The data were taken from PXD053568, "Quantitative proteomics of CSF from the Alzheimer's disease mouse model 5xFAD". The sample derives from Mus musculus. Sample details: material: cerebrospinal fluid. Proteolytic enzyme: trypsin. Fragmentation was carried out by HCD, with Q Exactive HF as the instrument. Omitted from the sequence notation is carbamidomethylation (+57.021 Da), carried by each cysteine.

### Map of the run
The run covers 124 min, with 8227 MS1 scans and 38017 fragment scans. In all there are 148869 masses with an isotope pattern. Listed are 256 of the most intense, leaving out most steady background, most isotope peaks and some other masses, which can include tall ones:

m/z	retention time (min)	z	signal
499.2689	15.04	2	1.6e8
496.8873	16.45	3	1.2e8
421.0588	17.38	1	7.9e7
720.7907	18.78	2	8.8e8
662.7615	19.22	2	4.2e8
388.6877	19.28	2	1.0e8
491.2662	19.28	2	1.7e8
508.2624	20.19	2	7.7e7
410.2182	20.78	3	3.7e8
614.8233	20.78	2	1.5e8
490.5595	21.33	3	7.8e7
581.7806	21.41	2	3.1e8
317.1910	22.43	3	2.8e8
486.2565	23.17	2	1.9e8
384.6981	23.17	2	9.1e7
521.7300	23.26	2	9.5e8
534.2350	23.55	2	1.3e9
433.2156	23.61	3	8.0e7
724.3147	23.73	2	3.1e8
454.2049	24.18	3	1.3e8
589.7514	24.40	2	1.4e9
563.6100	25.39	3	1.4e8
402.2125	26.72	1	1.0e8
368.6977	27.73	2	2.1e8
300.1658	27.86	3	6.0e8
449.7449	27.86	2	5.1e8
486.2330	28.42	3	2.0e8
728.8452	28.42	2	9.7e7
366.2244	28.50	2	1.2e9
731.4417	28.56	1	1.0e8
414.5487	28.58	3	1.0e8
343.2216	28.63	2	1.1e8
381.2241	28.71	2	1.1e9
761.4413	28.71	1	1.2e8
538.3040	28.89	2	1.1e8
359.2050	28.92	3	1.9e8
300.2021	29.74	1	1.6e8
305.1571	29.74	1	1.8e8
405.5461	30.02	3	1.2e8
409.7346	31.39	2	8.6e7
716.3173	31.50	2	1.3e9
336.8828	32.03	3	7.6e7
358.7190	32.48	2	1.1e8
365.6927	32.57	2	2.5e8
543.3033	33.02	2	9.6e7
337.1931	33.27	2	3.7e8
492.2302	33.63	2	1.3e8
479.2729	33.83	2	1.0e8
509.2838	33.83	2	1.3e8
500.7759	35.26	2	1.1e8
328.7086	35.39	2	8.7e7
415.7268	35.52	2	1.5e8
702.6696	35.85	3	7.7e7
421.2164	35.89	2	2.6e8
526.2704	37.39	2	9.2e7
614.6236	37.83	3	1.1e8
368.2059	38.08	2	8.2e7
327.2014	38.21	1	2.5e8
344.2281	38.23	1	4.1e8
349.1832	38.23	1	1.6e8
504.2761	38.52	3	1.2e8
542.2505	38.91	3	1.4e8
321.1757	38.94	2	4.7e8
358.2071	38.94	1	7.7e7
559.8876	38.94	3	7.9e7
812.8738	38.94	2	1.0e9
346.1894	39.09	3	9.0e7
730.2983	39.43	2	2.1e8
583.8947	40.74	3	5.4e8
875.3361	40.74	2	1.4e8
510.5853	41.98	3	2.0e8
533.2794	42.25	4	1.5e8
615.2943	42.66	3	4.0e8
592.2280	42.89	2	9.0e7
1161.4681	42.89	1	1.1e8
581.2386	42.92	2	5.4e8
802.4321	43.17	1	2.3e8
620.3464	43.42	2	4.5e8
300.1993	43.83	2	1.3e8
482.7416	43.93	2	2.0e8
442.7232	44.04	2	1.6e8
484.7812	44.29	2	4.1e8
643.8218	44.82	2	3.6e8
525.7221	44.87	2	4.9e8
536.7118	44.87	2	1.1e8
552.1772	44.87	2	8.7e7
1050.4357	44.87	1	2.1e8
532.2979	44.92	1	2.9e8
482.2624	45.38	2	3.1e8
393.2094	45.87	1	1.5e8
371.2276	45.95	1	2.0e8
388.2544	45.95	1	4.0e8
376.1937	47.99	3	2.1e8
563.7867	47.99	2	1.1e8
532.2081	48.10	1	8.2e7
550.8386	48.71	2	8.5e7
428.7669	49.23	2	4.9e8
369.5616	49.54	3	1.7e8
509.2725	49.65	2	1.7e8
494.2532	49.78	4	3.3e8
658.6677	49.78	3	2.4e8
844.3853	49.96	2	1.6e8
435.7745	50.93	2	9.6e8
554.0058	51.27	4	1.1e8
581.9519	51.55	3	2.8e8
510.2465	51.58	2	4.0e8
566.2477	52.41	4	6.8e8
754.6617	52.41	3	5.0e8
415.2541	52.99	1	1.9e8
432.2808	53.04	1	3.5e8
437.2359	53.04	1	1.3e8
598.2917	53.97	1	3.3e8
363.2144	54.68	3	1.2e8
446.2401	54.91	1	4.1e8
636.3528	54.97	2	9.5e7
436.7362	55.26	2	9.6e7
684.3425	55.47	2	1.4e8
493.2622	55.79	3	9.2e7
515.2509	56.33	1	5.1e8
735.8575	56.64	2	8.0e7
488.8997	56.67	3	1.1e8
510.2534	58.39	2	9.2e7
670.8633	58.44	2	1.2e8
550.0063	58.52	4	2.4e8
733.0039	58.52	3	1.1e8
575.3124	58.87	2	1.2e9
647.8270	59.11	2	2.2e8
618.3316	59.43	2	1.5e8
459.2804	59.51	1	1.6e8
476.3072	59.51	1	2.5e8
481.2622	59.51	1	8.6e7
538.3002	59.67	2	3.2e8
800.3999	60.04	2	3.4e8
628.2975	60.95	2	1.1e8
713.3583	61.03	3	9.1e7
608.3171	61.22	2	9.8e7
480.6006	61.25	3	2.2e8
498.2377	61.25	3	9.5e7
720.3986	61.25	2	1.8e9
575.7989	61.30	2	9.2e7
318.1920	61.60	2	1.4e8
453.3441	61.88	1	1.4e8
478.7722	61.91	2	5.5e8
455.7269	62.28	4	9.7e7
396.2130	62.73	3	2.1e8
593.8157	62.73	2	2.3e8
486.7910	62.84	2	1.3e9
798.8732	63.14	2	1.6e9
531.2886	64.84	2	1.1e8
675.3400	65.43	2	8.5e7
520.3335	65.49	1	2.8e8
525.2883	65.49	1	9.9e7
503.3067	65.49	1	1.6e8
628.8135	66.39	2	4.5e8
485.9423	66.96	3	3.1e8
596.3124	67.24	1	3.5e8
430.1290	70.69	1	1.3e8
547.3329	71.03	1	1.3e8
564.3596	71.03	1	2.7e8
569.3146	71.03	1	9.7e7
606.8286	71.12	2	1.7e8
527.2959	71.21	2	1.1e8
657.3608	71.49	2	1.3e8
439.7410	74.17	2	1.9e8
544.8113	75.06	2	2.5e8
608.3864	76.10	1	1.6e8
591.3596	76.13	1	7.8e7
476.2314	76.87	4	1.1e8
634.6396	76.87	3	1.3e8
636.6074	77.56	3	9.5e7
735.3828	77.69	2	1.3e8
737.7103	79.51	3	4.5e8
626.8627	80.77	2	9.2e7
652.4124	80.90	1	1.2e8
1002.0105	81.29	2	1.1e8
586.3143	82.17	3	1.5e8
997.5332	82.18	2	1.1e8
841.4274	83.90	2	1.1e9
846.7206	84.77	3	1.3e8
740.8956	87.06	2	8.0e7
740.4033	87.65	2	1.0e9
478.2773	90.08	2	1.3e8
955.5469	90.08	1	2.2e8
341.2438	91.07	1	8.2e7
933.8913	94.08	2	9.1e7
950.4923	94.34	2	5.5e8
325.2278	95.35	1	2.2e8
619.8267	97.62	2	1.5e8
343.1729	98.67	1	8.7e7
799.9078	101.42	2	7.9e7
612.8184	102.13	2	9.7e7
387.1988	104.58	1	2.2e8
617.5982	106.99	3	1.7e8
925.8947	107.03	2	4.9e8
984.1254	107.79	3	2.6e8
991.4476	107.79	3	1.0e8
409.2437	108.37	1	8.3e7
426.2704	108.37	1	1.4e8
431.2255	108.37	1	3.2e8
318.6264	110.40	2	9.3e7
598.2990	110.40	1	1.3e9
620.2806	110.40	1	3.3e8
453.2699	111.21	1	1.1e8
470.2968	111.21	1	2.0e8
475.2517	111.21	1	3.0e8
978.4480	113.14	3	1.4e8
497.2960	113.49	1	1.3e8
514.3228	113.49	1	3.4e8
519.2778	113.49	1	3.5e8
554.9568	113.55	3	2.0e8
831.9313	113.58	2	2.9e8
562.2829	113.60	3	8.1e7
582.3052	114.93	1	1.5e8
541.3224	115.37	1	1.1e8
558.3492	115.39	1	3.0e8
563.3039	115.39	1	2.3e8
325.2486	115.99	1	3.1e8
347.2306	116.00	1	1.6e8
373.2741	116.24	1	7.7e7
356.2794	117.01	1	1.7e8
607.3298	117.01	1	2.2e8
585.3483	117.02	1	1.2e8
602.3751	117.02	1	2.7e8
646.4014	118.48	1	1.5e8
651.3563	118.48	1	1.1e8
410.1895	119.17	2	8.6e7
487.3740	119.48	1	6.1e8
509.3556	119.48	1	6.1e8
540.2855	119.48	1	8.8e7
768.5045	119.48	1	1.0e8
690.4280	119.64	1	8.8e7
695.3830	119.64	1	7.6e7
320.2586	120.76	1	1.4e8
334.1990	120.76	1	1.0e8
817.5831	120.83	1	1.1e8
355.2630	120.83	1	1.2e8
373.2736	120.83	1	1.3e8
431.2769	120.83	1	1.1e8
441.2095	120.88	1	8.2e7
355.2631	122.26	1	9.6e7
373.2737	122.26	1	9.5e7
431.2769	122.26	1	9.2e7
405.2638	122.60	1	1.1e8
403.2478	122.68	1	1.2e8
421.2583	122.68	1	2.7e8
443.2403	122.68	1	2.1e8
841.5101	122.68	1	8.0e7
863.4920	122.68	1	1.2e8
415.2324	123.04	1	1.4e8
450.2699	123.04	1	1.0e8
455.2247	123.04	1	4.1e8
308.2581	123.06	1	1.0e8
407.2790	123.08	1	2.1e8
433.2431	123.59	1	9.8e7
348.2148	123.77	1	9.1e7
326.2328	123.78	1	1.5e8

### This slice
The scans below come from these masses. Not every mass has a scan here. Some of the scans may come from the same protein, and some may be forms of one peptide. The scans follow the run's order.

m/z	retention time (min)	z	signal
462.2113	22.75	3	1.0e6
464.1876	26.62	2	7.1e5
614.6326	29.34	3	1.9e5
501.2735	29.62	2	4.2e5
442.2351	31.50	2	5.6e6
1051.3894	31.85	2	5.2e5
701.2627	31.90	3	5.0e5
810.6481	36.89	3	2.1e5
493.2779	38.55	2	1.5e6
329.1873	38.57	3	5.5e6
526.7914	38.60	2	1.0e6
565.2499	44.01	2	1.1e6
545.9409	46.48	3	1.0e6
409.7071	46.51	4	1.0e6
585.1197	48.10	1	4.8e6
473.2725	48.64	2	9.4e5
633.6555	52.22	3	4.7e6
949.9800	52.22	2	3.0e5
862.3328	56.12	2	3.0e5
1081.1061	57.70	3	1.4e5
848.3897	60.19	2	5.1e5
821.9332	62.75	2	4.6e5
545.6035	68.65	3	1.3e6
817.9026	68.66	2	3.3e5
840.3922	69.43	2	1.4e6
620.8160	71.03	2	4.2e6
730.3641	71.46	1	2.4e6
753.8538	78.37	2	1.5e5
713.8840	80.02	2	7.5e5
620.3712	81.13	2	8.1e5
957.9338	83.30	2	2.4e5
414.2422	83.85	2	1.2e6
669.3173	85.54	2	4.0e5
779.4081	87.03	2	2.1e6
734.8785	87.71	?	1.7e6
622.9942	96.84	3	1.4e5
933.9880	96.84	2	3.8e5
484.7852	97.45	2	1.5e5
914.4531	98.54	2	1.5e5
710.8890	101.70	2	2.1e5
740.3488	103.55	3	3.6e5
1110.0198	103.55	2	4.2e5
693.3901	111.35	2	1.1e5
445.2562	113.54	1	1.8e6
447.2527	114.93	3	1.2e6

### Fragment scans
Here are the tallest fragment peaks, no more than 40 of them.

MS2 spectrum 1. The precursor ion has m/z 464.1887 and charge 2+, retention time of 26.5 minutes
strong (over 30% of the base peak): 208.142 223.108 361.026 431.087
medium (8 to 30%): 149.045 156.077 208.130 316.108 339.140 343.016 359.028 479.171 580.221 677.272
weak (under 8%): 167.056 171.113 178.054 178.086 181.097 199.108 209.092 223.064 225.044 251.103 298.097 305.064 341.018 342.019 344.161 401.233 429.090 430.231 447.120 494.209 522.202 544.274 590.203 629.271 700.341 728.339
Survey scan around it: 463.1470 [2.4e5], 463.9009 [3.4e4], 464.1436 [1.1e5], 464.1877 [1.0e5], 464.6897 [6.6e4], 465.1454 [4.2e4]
First choice: SYPTYCH [99%]
Fragment matches: 156.077 y1; 223.108 a2; 251.103 b2; 298.097 y2-H2O; 316.108 y2; 339.140 y5 2+; 479.171 y3; 522.202 int. PTYC; 580.221 y4; 677.272 y5

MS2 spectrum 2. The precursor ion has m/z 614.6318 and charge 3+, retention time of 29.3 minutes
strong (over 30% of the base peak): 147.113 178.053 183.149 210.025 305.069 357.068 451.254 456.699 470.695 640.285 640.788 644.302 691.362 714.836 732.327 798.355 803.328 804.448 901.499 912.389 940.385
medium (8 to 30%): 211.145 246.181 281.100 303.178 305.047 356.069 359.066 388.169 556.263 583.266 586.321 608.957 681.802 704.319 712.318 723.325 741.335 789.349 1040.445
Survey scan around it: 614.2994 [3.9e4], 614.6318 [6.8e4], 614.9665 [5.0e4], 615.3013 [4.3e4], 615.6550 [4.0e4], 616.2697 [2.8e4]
First choice: DRFHSCHPLETTNVK selected as M+1 [99%]
Fragment matches: 147.113 y1; 183.149 int. PL-CO; 211.145 int. PL; 246.181 y2; 451.254 y8 2+; 470.695 b7 2+; 556.263 b4; 640.285 b10 2+; 640.788 b10 2+ M+1; 681.802 b11-H2O 2+; 691.362 y6; 732.327 b12-H2O 2+; 741.335 b12 2+; 789.349 b13-H2O 2+; 798.355 b13 2+; 803.328 b6; 804.448 y7; 901.499 y8; 912.389 a7; 940.385 b7

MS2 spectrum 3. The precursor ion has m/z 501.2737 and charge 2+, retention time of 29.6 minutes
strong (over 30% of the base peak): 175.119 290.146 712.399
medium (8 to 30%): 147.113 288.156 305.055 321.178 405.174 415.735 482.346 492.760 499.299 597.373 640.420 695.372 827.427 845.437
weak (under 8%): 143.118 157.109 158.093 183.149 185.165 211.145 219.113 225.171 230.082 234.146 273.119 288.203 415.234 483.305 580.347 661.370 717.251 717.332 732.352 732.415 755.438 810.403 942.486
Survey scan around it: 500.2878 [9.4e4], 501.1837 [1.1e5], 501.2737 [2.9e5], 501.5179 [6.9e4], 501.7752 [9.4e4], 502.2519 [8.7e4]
First choice: RLLVDDDR [99%]
Fragment matches: 157.109 y1-H2O; 158.093 y1-NH3; 175.119 y1; 273.119 y2-NH3; 290.146 y2; 405.174 y3; 482.346 b4; 492.760 parent-NH3 2+; 580.347 b5-NH3; 597.373 b5; 695.372 b6-NH3; 712.399 b6; 732.352 y6; 810.403 b7-NH3; 827.427 b7; 845.437 y7

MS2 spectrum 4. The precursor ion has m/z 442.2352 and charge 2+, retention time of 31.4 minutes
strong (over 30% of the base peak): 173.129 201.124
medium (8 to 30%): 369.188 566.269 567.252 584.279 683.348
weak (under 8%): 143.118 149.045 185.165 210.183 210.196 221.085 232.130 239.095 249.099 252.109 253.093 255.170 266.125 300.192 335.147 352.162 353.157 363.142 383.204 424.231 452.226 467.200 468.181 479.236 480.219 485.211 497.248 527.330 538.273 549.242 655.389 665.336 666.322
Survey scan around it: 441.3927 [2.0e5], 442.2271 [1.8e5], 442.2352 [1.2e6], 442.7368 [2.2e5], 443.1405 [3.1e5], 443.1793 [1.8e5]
First choice: SLVSQHNV [99%]
Fragment matches: 173.129 a2; 201.124 b2; 232.130 y2; 252.109 int. HN; 266.125 int. QH; 300.192 b3; 335.147 int. SQH-H2O; 352.162 y3-NH3; 353.157 int. SQH; 369.188 y3; 452.226 int. VSQH; 467.200 int. SQHN; 479.236 y4-H2O; 480.219 y4-NH3; 497.248 y4; 566.269 y5-H2O; 567.252 y5-NH3; 584.279 y5; 665.336 y6-H2O; 666.322 y6-NH3; 683.348 y6

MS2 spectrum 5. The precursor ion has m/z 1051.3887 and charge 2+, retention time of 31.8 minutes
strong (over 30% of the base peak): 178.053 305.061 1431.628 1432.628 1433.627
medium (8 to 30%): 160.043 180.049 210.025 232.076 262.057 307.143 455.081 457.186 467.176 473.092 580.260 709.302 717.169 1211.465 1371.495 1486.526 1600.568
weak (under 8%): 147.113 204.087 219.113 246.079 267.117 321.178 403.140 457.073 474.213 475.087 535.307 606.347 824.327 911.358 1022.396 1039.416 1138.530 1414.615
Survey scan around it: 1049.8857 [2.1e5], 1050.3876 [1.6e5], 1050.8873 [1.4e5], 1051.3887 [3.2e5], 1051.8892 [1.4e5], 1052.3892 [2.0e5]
First choice: ACNGVNDCGDQSDELCCK [99%]
Fragment matches: 147.113 y1; 232.076 b2; 307.143 y2; 403.140 b4; 467.176 y3; 580.260 y4; 709.302 y5; 824.327 y6; 911.358 y7; 1022.396 y8-NH3; 1039.416 y8; 1211.465 y10; 1371.495 y11; 1486.526 y12; 1600.568 y13

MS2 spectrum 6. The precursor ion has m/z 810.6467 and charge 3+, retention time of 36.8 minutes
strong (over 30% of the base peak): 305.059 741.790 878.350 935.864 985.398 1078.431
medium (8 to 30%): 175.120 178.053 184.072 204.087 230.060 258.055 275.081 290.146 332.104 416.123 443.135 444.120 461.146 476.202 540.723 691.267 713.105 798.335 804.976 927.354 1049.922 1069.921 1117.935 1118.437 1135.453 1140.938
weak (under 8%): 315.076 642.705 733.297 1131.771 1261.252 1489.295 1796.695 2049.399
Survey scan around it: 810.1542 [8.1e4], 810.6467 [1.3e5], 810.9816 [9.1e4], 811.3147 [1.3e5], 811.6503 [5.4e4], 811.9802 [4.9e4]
First choice: CNGEVDCITGEDESRCEEDR [99%]
Fragment matches: 175.120 y1; 258.055 b2-NH3; 275.081 b2; 290.146 y2; 315.076 b3-NH3; 332.104 b3; 443.135 b4-H2O; 444.120 b4-NH3; 461.146 b4; 476.202 y7 2+; 540.723 y8 2+; 691.267 y11 2+; 741.790 y12 2+; 798.335 y13 2+; 804.976 parent-NH3 3+; 878.350 y14 2+; 927.354 y15-NH3 2+; 935.864 y15 2+; 985.398 y16 2+; 1049.922 y17 2+; 1069.921 y18-NH3 2+; 1078.431 y18 2+; 1135.453 y19 2+

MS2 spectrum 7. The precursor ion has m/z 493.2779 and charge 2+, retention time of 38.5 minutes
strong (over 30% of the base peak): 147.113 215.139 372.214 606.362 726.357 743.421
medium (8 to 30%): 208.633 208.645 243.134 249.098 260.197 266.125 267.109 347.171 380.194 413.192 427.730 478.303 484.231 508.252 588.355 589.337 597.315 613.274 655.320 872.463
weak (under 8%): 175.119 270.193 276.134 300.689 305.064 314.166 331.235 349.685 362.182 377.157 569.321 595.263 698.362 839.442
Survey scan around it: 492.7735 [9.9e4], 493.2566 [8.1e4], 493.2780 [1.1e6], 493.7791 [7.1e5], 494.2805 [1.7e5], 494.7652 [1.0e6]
First choice: LEHQFALK [99%]
Fragment matches: 147.113 y1; 215.139 a2; 243.134 b2; 249.098 int. EH-H2O; 260.197 y2; 266.125 int. HQ; 267.109 int. EH; 276.134 int. QF; 331.235 y3; 347.171 int. QFA; 362.182 b3-H2O; 372.214 y6 2+; 380.194 b3; 413.192 int. HQF; 427.730 y7-H2O 2+; 478.303 y4; 484.231 int. HQFA; 508.252 b4; 589.337 y5-NH3; 606.362 y5; 655.320 b5; 698.362 a6; 726.357 b6; 743.421 y6; 839.442 b7; 872.463 y7

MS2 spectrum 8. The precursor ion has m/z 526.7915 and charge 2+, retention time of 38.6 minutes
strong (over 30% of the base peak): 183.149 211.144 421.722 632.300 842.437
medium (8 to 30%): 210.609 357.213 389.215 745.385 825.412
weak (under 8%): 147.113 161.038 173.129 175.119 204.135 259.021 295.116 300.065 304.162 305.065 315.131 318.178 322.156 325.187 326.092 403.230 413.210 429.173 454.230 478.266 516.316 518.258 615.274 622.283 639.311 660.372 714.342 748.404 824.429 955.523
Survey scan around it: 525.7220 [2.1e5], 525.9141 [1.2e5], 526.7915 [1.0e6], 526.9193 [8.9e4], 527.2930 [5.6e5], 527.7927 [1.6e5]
First choice: PLPINEANGK [99%]
Fragment matches: 147.113 y1; 183.149 a2; 204.135 y2; 211.144 b2; 315.131 int. NEA; 318.178 y3; 325.187 int. PIN; 389.215 y4; 413.210 y8-NH3 2+; 421.722 y8 2+; 429.173 int. NEAN; 454.230 int. PINE; 478.266 y9 2+; 518.258 y5; 615.274 y6-NH3; 632.300 y6; 639.311 int. PINEAN; 745.385 y7; 824.429 y8-H2O; 825.412 y8-NH3; 842.437 y8; 955.523 y9

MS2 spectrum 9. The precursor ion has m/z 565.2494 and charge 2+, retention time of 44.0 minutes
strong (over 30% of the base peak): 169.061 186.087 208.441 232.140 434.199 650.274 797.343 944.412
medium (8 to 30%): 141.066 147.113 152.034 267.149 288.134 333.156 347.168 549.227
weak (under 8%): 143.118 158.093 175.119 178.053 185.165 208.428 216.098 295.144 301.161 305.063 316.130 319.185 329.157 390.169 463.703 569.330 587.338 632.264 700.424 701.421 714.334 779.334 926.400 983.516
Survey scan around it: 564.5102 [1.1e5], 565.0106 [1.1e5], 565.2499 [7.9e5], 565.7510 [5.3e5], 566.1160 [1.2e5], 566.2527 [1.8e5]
First choice: GQFFTDSN(+0.98)GR [99%]
Fragment matches: 158.093 a2; 169.061 b2-NH3; 175.119 y1; 186.087 b2; 232.140 y2; 267.149 int. FF-CO; 295.144 int. FF; 316.130 b3-NH3; 329.157 y3-H2O; 333.156 b3; 347.168 y3; 390.169 y7-H2O 2+; 434.199 y4; 463.703 y8-H2O 2+; 549.227 y5; 632.264 y6-H2O; 650.274 y6; 779.334 y7-H2O; 797.343 y7; 926.400 y8-H2O; 944.412 y8

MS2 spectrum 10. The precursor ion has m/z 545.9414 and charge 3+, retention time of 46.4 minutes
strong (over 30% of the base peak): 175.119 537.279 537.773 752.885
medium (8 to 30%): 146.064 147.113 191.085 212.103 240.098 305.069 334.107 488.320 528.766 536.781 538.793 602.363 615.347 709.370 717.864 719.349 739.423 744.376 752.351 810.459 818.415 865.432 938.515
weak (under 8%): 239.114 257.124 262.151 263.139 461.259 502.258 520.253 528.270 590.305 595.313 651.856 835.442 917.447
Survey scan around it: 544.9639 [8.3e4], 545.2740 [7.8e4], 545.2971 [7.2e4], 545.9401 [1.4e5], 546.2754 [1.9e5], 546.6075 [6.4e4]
First choice: MSDLNHQAHNLLSR [99%]
Fragment matches: 175.119 y1; 191.085 a2; 262.151 y2; 334.107 b3; 488.320 y4; 502.258 y13 3+; 595.313 y10 2+; 602.363 y5; 651.856 y11 2+; 709.370 y12 2+; 739.423 y6; 744.376 y13-NH3 2+; 752.885 y13 2+; 810.459 y7; 938.515 y8

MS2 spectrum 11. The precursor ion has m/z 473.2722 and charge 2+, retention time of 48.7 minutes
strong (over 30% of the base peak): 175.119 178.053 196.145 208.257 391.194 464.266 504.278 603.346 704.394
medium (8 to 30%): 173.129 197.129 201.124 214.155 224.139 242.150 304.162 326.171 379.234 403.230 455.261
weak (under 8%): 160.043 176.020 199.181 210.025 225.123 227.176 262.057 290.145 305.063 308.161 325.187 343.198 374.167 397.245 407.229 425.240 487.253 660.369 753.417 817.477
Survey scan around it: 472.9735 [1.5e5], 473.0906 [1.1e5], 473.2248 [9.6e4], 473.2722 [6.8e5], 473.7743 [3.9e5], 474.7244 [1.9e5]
First choice: QLTVLTDR [99%]
Fragment matches: 173.129 int. TV-CO; 175.119 y1; 201.124 int. TV; 214.155 a2; 224.139 b2-H2O; 225.123 b2-NH3; 242.150 b2; 290.145 y2; 325.187 b3-H2O; 326.171 b3-NH3; 343.198 b3; 374.167 y3-NH3; 391.194 y3; 425.240 b4-NH3; 464.266 parent-H2O 2+; 487.253 y4-NH3; 504.278 y4; 603.346 y5; 704.394 y6; 753.417 b7-H2O; 817.477 y7

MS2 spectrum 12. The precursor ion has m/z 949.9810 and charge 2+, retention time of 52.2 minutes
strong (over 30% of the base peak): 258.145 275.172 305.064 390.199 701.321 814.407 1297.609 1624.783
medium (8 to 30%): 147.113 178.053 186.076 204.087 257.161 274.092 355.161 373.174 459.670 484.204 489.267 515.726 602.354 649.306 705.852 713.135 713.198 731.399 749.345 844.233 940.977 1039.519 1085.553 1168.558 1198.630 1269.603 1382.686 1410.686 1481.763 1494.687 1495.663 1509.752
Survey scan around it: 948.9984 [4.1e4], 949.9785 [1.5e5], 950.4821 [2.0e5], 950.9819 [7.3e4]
First choice: RSPSASDLPQEELVDQK [99%]
Fragment matches: 147.113 y1; 257.161 y2-H2O; 258.145 y2-NH3; 275.172 y2; 355.161 int. PQE; 373.174 y3-NH3; 390.199 y3; 484.204 int. PQEE; 489.267 y4; 602.354 y5; 649.306 b12 2+; 701.321 b7; 705.852 b13 2+; 731.399 y6; 814.407 b8; 940.977 parent-H2O 2+; 1039.519 b10; 1085.553 y9; 1168.558 b11; 1198.630 y10; 1269.603 a12; 1297.609 b12; 1382.686 y12-H2O; 1410.686 b13; 1481.763 a14; 1509.752 b14; 1624.783 b15

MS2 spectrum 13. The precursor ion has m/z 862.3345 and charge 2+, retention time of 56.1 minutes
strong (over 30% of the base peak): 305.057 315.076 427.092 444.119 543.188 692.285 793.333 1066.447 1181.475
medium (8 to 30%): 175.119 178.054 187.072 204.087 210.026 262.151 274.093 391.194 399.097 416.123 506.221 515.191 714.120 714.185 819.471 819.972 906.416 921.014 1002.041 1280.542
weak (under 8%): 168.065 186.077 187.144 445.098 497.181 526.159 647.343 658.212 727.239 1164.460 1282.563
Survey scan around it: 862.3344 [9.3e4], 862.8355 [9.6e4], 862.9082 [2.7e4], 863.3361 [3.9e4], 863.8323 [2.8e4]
First choice: CN(-17.03)GEVDCITGEDESR [70%]; or something else [30%]
Fragment matches: 175.119 y1; 187.072 int. GE; 262.151 y2; 315.076 b3; 391.194 y3; 416.123 a4; 427.092 b4-NH3; 444.119 b4; 506.221 y4; 515.191 a5; 526.159 b5-NH3; 543.188 b5; 658.212 b6; 692.285 y6; 793.333 y7; 906.416 y8; 1066.447 y9; 1181.475 y10; 1280.542 y11

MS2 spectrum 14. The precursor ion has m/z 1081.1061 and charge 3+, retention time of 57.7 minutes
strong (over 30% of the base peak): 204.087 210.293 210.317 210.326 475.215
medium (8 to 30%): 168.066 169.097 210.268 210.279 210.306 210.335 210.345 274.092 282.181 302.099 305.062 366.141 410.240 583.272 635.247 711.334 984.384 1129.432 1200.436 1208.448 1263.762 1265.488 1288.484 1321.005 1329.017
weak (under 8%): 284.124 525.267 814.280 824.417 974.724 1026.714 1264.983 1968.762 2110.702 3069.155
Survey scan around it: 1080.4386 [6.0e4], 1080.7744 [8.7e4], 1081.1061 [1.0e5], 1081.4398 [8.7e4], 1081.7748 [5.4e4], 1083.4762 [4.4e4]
First choice: GEDPALQICCQPSCTPHPVCCHCPGSQS selected as M+2 [90%]
Fragment matches: 282.181 int. PAL; 284.124 int. DPA; 302.099 b3; 410.240 int. PALQ; 475.215 y5; 583.272 b6; 635.247 y6; 711.334 b7; 814.280 int. PVCCHC; 824.417 b8; 984.384 y17 2+; 1208.448 y20 2+; 1264.983 y21 2+; 1265.488 y21 2+ M+1; 1288.484 y11; 1329.017 y22 2+

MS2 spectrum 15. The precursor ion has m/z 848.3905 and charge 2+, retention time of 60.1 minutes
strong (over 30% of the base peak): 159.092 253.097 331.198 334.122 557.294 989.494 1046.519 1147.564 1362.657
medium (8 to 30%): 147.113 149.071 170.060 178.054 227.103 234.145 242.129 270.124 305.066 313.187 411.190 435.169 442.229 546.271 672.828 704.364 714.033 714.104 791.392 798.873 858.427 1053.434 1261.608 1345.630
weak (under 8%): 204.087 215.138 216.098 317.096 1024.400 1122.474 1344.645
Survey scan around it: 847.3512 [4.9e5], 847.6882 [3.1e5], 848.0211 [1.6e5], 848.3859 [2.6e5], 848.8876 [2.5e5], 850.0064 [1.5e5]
First choice: WM(+15.99)TNTGPTSFPEPSK [99%]
Fragment matches: 147.113 y1; 159.092 imm W; 216.098 int. TN; 227.103 int. PE; 234.145 y2; 270.124 b2-CH4SO; 313.187 y3-H2O; 331.198 y3; 334.122 b2; 411.190 int. PEPS; 435.169 b3; 442.229 y4-H2O; 557.294 y5; 672.828 y13-H2O 2+; 704.364 y6; 791.392 y7; 989.494 y9; 1046.519 y10; 1147.564 y11; 1261.608 y12; 1344.645 y13-H2O; 1345.630 y13-NH3; 1362.657 y13

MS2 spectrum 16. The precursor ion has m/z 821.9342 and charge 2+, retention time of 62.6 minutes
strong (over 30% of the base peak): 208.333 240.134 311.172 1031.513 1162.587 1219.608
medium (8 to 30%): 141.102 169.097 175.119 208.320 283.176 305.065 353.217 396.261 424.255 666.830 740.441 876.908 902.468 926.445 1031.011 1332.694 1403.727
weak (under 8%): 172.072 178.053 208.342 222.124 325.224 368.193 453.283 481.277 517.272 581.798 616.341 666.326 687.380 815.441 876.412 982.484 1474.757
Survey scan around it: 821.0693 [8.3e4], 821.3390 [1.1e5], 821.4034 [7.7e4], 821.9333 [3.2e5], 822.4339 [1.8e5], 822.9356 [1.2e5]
First choice: APAAIGPYSQAVQVDR [99%]
Fragment matches: 141.102 a2; 169.097 b2; 175.119 y1; 222.124 b3-H2O; 240.134 b3; 283.176 a4; 311.172 b4; 353.217 int. PAAI; 396.261 a5; 424.255 b5; 453.283 a6; 481.277 b6; 517.272 y4; 581.798 y10 2+; 616.341 y5; 687.380 y6; 815.441 y7; 902.468 y8; 1162.587 y10; 1219.608 y11; 1332.694 y12; 1403.727 y13; 1474.757 y14

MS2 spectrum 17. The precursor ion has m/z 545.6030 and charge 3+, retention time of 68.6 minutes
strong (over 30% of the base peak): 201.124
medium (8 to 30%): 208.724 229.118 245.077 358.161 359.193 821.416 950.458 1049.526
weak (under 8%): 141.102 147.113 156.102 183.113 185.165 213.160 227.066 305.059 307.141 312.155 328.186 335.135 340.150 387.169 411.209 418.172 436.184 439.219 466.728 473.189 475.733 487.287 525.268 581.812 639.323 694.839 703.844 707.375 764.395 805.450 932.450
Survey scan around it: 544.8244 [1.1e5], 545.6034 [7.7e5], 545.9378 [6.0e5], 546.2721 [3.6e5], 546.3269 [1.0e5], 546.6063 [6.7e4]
First choice: DLEDIVEGGGYKPDK [99%]
Fragment matches: 147.113 y1; 185.165 int. IV-CO; 201.124 a2; 213.160 int. IV; 227.066 int. ED-H2O; 229.118 b2; 245.077 int. ED; 328.186 int. DIV; 335.135 int. GGGY; 340.150 b3-H2O; 358.161 b3; 359.193 y3; 411.209 y8 2+; 466.728 y9-H2O 2+; 473.189 b4; 475.733 y9 2+; 487.287 y4; 525.268 y10 2+; 581.812 y11 2+; 639.323 y12 2+; 694.839 y13-H2O 2+; 703.844 y13 2+; 707.375 y6; 764.395 y7; 821.416 y8; 932.450 y9-H2O; 950.458 y9; 1049.526 y10

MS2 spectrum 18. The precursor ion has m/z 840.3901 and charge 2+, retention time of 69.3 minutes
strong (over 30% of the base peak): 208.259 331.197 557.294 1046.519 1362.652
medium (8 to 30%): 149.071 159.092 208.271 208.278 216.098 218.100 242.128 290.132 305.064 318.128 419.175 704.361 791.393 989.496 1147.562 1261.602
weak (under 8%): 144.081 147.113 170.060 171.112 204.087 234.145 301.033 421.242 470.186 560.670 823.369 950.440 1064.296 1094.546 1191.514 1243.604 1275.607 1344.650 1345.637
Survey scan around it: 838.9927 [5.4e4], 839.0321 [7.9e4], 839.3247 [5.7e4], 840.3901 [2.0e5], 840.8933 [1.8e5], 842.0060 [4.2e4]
Compared with scan 15, this peptide measures about 16.00 Da lighter. The peaks in common include scan 15's y5, y6, y7, y9, y10, y11, y12 and y13. Shifted by that mass: scan 15's b2 to 318.128, b3 to 419.175.
First choice: WMTNTGPTSFPEPSK [99%]
Fragment matches: 147.113 y1; 159.092 imm W; 216.098 int. TN; 234.145 y2; 290.132 a2; 318.128 b2; 331.197 y3; 419.175 b3; 557.294 y5; 704.361 y6; 791.393 y7; 989.496 y9; 1046.519 y10; 1147.562 y11; 1243.604 y12-H2O; 1261.602 y12; 1344.650 y13-H2O; 1345.637 y13-NH3; 1362.652 y13

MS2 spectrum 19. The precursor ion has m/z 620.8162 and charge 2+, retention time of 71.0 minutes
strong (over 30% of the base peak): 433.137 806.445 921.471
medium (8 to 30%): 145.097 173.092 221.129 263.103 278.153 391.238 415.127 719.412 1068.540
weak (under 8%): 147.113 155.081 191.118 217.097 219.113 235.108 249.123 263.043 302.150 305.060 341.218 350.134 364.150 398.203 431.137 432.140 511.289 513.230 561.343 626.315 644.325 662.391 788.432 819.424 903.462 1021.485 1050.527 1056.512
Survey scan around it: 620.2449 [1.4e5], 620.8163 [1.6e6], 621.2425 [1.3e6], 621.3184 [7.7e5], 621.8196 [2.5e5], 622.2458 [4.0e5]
First choice: ATFDSGTGLLMK [99%]
Fragment matches: 145.097 a2; 147.113 y1; 155.081 b2-H2O; 173.092 b2; 221.129 int. TF-CO; 235.108 int. FD-CO; 249.123 int. TF; 263.103 int. FD; 278.153 y2; 302.150 b3-H2O; 350.134 int. FDS; 364.150 int. TFD; 391.238 y3; 561.343 y5; 662.391 y6; 719.412 y7; 788.432 y8-H2O; 806.445 y8; 903.462 y9-H2O; 921.471 y9; 1050.527 y10-H2O; 1068.540 y10

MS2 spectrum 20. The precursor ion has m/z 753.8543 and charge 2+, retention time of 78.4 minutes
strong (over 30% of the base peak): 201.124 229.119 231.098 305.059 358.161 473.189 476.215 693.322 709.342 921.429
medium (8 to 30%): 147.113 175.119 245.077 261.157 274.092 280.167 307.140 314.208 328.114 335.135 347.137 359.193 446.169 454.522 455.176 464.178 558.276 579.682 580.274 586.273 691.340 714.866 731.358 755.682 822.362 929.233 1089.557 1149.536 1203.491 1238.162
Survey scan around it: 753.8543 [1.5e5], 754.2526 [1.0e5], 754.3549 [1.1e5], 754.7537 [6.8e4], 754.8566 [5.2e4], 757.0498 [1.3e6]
Compared with scan 17, this peptide measures about 128.09 Da lighter. Shared peaks include scan 17's b2, b3 and b4. Moved by the same mass: that scan's y3 to 231.098 (y2 here), y4 to 359.193 (y3 here), y8 to 693.322 (y7 here), y9 to 822.362 (y8 here), y10 to 921.429 (y9 here).
First choice: DLEDIVEGGGYKPD [99%]
Fragment matches: 201.124 a2; 229.119 b2; 231.098 y2; 245.077 int. ED; 335.135 int. GGGY; 358.161 b3; 359.193 y3; 455.176 b4-H2O; 473.189 b4; 558.276 a5; 586.273 b5; 693.322 y7; 822.362 y8; 921.429 y9; 1149.536 y11

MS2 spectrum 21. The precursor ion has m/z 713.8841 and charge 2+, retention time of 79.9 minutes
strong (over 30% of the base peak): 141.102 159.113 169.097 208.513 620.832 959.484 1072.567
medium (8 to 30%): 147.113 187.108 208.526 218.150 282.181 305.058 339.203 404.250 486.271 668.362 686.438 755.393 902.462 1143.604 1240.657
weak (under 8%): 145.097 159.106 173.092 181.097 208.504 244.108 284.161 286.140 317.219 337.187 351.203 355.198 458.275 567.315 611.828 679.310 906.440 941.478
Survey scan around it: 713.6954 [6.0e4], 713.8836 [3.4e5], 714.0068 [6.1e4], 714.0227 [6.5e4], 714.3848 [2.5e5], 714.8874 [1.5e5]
First choice: SVPALGFSTYSVAK [99%]
Fragment matches: 147.113 y1; 159.113 a2; 169.097 b2-H2O; 187.108 b2; 218.150 y2; 282.181 int. PAL; 284.161 b3; 317.219 y3; 337.187 b4-H2O; 339.203 int. PALG; 355.198 b4; 404.250 y4; 486.271 int. PALGF; 567.315 y5; 611.828 y12-H2O 2+; 620.832 y12 2+; 668.362 y6; 755.393 y7; 902.462 y8; 941.478 y9-H2O; 959.484 y9; 1072.567 y10; 1143.604 y11; 1240.657 y12

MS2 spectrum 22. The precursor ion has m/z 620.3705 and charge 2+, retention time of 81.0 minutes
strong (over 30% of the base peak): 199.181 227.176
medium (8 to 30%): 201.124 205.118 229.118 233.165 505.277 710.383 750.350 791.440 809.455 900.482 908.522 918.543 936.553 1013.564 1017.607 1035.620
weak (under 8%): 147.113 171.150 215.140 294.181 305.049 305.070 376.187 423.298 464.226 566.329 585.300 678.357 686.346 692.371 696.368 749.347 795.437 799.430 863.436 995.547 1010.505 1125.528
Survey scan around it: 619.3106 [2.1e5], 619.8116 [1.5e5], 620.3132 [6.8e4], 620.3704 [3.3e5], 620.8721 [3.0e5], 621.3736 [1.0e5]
First choice: unidentified

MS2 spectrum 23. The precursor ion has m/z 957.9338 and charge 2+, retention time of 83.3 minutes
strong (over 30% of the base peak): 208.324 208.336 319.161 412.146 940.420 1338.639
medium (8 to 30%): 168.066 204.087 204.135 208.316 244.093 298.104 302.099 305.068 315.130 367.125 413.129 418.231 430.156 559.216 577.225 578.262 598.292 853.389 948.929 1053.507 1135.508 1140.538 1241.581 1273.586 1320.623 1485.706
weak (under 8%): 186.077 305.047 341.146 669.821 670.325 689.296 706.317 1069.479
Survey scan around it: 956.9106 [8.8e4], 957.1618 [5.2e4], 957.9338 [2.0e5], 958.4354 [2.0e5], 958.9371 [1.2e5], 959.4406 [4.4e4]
First choice: QDADFPTSLSFQCVN(+0.98)GK [99%]
Fragment matches: 204.135 y2; 244.093 b2; 298.104 b3-NH3; 302.099 int. DAD; 315.130 b3; 319.161 y3; 412.146 b4-H2O; 413.129 b4-NH3; 418.231 y4; 430.156 b4; 559.216 b5-H2O; 577.225 b5; 578.262 y5; 669.821 y12 2+; 670.325 y12 2+ M+1; 689.296 y6-NH3; 706.317 y6; 853.389 y7; 940.420 y8; 948.929 parent-H2O 2+; 1053.507 y9; 1140.538 y10; 1241.581 y11; 1320.623 y12-H2O; 1338.639 y12; 1485.706 y13

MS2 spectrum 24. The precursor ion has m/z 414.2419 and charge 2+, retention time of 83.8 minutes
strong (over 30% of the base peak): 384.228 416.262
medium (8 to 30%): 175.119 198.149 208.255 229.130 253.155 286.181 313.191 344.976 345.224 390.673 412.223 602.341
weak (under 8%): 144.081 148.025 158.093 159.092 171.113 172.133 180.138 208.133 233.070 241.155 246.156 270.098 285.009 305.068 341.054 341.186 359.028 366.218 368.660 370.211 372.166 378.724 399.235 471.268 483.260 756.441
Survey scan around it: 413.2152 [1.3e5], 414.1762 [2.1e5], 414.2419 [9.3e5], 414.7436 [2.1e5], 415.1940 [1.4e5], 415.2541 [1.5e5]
First choice: (+42.01)-VGAAAAVAR [75%]; or something else [25%]
Fragment matches: 158.093 y1-NH3; 171.113 a2; 175.119 y1; 229.130 y2-NH3; 246.156 y2; 341.186 b4; 345.224 y3; 399.235 y4-NH3; 412.223 b5; 416.262 y4; 483.260 b6

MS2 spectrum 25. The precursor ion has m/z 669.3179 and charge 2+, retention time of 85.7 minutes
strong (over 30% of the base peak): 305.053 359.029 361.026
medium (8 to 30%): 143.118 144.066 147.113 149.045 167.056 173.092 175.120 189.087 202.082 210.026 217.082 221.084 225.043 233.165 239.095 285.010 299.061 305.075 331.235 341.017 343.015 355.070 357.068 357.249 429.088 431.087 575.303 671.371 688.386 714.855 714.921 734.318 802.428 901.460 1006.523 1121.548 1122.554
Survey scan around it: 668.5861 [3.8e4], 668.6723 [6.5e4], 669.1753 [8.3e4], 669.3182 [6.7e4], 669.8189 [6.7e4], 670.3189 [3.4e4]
First choice: DTDGFNLEDALK [99%]
Fragment matches: 147.113 y1; 189.087 a2; 217.082 b2; 331.235 y3; 575.303 y5; 688.386 y6; 802.428 y7; 1006.523 y9; 1121.548 y10; 1122.554 y10 M+1

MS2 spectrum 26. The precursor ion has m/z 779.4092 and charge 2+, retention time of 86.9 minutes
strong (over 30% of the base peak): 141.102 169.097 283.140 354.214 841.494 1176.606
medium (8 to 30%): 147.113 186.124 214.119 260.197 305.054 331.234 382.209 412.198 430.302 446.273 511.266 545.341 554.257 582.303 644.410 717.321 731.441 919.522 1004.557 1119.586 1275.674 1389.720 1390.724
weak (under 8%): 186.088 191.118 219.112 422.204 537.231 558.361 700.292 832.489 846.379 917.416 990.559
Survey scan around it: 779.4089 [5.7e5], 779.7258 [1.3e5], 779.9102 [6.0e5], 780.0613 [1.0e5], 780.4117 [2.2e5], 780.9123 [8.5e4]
First choice: PANVGDYPWQVAIK [99%]
Fragment matches: 141.102 a2; 147.113 y1; 169.097 b2; 186.088 int. AN; 186.124 int. NV-CO; 214.119 int. NV; 260.197 y2; 283.140 b3; 331.234 y3; 354.214 a4; 382.209 b4; 412.198 int. PWQ; 422.204 b5-NH3; 430.302 y4; 511.266 int. PWQV; 537.231 b6-NH3; 554.257 b6; 558.361 y5; 582.303 int. PWQVA; 700.292 b7-NH3; 717.321 b7; 841.494 y7; 1004.557 y8; 1119.586 y9; 1176.606 y10; 1275.674 y11; 1389.720 y12; 1390.724 y12 M+1

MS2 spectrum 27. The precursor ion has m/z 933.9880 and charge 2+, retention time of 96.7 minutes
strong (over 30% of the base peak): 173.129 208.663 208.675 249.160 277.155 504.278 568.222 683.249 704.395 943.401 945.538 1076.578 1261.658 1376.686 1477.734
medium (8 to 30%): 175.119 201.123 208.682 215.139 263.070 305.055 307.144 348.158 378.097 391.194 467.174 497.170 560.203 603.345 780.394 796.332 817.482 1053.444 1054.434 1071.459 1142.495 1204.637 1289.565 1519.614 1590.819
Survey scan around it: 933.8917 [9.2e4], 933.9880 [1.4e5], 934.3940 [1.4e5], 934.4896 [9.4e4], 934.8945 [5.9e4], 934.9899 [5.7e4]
Compared with scan 11, the neutral mass is about 921.43 Da heavier. Shared peaks include scan 11's y1, y3, y4, y5, y6 and y7.
First choice: IYITDGQMQLTVLTDR [99%]
Fragment matches: 175.119 y1; 215.139 int. IT; 249.160 a2; 277.155 b2; 391.194 y3; 504.278 y4; 603.345 y5; 704.395 y6; 817.482 y7; 945.538 y8; 1076.578 y9; 1204.637 y10; 1261.658 y11; 1376.686 y12; 1477.734 y13; 1590.819 y14
Likely co-fragmented peptide: TVM(+15.99)DDFAQFLDTCCK (2+), giving 201.123 b2; 307.144 y2; 348.158 b3; 467.174 y3; 568.222 y4; 683.249 y5; 796.332 y6; 943.401 y7; 1071.459 y8; 1142.495 y9; 1289.565 y10; 1519.614 y12

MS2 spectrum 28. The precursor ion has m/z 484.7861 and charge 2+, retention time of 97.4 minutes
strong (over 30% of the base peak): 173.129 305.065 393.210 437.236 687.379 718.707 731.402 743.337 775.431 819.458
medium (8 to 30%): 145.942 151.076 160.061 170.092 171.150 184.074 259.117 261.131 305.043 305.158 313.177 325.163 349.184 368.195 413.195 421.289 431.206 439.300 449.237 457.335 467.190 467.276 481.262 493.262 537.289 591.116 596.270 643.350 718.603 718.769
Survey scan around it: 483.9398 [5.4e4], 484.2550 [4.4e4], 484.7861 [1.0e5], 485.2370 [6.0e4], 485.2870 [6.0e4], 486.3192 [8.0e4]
First choice: no confident match

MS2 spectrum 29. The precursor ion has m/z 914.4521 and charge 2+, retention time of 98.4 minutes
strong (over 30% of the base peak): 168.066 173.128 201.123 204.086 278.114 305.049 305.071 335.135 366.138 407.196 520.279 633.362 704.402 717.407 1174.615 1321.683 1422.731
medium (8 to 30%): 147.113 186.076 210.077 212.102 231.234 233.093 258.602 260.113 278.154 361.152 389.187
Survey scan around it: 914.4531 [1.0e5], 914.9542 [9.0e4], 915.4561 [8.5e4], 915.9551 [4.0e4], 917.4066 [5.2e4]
First choice: YNGATFQNDIALIEMK [99%]
Fragment matches: 147.113 y1; 278.114 b2; 278.154 y2; 335.135 b3; 389.187 y3-H2O; 407.196 y3; 520.279 y4; 633.362 y5; 704.402 y6; 1174.615 y10; 1321.683 y11; 1422.731 y12

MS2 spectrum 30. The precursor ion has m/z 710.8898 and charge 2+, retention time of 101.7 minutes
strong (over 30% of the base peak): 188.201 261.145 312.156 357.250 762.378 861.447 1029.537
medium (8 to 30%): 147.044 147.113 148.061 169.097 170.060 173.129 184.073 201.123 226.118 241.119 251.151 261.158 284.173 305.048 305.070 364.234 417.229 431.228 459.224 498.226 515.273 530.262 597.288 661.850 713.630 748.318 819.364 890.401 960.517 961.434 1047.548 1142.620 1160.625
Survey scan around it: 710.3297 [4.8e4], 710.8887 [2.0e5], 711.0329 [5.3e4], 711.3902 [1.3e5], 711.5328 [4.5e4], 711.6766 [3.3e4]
First choice: no confident match

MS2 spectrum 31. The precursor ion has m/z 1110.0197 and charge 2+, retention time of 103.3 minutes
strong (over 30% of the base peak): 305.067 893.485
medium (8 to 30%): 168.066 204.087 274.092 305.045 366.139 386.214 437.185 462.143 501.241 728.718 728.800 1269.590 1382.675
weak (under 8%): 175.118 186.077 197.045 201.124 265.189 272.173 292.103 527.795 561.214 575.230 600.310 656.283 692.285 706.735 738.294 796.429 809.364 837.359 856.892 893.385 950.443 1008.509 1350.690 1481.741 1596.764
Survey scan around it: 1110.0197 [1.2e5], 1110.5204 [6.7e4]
First choice: YLCWDVLCTDPPVVDNPR [99%]
Fragment matches: 175.118 y1; 272.173 y2; 386.214 y3; 437.185 b3; 462.143 int. CWD; 501.241 y4; 561.214 int. CWDV; 575.230 int. LCWD; 600.310 y5; 738.294 b5; 796.429 y7; 809.364 a6; 837.359 b6; 893.485 y8; 950.443 b7; 1008.509 y9; 1269.590 y11; 1382.675 y12; 1481.741 y13; 1596.764 y14

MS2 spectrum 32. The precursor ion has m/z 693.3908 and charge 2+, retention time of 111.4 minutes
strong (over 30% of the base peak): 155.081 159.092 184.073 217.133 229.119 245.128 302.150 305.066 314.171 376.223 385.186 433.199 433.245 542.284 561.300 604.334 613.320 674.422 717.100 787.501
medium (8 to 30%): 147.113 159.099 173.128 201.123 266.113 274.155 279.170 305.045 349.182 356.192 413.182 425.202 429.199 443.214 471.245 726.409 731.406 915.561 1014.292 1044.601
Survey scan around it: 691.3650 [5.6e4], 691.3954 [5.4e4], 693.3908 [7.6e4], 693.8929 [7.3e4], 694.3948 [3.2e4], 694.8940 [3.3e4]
First choice: VEIEAIAVQGPFI [99%]
Fragment matches: 201.123 a2; 229.119 b2; 279.170 y2; 302.150 int. GPF; 314.171 int. IEA; 356.192 int. AVQG; 376.223 y3; 433.245 y4; 443.214 int. EIEA; 471.245 b4; 542.284 b5; 561.300 y5; 726.409 b7; 731.406 y7

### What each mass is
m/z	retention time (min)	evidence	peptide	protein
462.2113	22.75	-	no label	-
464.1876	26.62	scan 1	SYPTYCH	Cfi
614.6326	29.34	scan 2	DRFHSCHPLETTNVK selected as M+1	Lifr
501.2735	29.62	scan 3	RLLVDDDR	Man2b1
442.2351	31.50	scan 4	SLVSQHNV	Cfi
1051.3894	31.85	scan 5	ACNGVNDCGDQSDELCCK	Cfi
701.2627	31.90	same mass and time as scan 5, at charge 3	ACNGVNDCGDQSDELCCK	Cfi
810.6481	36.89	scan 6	CNGEVDCITGEDESRCEEDR	Cfi
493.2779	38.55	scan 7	LEHQFALK	Man2b1
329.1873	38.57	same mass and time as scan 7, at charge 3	LEHQFALK	Man2b1
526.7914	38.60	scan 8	PLPINEANGK	Lifr
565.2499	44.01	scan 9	GQFFTDSN(+0.98)GR	Man2b1
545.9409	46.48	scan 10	MSDLNHQAHNLLSR	Man2b1
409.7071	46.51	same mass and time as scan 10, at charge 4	MSDLNHQAHNLLSR	Man2b1
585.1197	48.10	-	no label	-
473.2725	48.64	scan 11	QLTVLTDR	Man2b1
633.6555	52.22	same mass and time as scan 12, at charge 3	RSPSASDLPQEELVDQK	Cfi
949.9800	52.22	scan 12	RSPSASDLPQEELVDQK	Cfi
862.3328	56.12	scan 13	CN(-17.03)GEVDCITGEDESR (uncertain)	Cfi, if the peptide is right
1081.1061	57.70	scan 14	GEDPALQICCQPSCTPHPVCCHCPGSQS selected as M+2	Arsa
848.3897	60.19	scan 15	WM(+15.99)TNTGPTSFPEPSK	a variant or close relative of Man2b1
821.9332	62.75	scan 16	APAAIGPYSQAVQVDR	Rida
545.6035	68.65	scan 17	DLEDIVEGGGYKPDK	Cd99l2
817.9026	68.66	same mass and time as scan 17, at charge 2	DLEDIVEGGGYKPDK	Cd99l2
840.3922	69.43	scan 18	WMTNTGPTSFPEPSK	a variant or close relative of Man2b1
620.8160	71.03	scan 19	ATFDSGTGLLMK	Man2b1
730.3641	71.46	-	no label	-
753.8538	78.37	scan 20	DLEDIVEGGGYKPD	Cd99l2
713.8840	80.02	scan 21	SVPALGFSTYSVAK	Man2b1
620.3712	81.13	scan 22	no label	-
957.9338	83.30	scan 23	QDADFPTSLSFQCVN(+0.98)GK	Cfi
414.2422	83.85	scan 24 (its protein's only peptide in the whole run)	(+42.01)-VGAAAAVAR (uncertain)	Wdr1, if the peptide is right (rests on one peptide)
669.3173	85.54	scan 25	DTDGFNLEDALK	Cd99l2
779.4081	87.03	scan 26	PANVGDYPWQVAIK	Cfi
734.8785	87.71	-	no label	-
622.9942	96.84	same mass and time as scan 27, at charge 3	IYITDGQMQLTVLTDR	Man2b1
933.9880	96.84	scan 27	IYITDGQMQLTVLTDR	Man2b1
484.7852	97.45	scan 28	no label	-
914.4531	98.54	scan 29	YNGATFQNDIALIEMK	Cfi
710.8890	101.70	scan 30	no label	-
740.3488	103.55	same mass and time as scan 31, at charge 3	YLCWDVLCTDPPVVDNPR	Man2b1
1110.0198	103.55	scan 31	YLCWDVLCTDPPVVDNPR	Man2b1
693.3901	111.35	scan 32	VEIEAIAVQGPFI	Rida
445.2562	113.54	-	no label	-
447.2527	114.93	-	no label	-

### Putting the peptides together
- Scans 1, 4, 5, 6, 12, 23, 26 and 29: 8 peptides of Complement factor I (Cfi, Q61129). These scans cover residues 19-35, 84-90, 222-238, 245-262, 283-302, 366-379, 441-456 and 596-603 of its 603 residues. Scan 13 may belong here too.
- Scans 2 and 8: 2 peptides of Leukemia inhibitory factor receptor (Lifr, P42703). These scans cover residues 83-97 and 553-562 of its 1092 residues.
- Scans 3, 7, 9, 10, 11, 15, 18, 19, 21, 27 and 31: 10 peptides of Lysosomal alpha-mannosidase (Man2b1, O09159) or of its close relatives.
- Scans 16 and 32: 2 peptides of 2-iminobutanoate/2-iminopropanoate deaminase (Rida, P52760). These scans cover residues 14-29 and 121-133 of its 135 residues.
- Scans 17, 20 and 25: 3 peptides of CD99 antigen-like protein 2 (Cd99l2, Q8BIF0). These scans cover residues 26-37 and 125-139 of its 237 residues.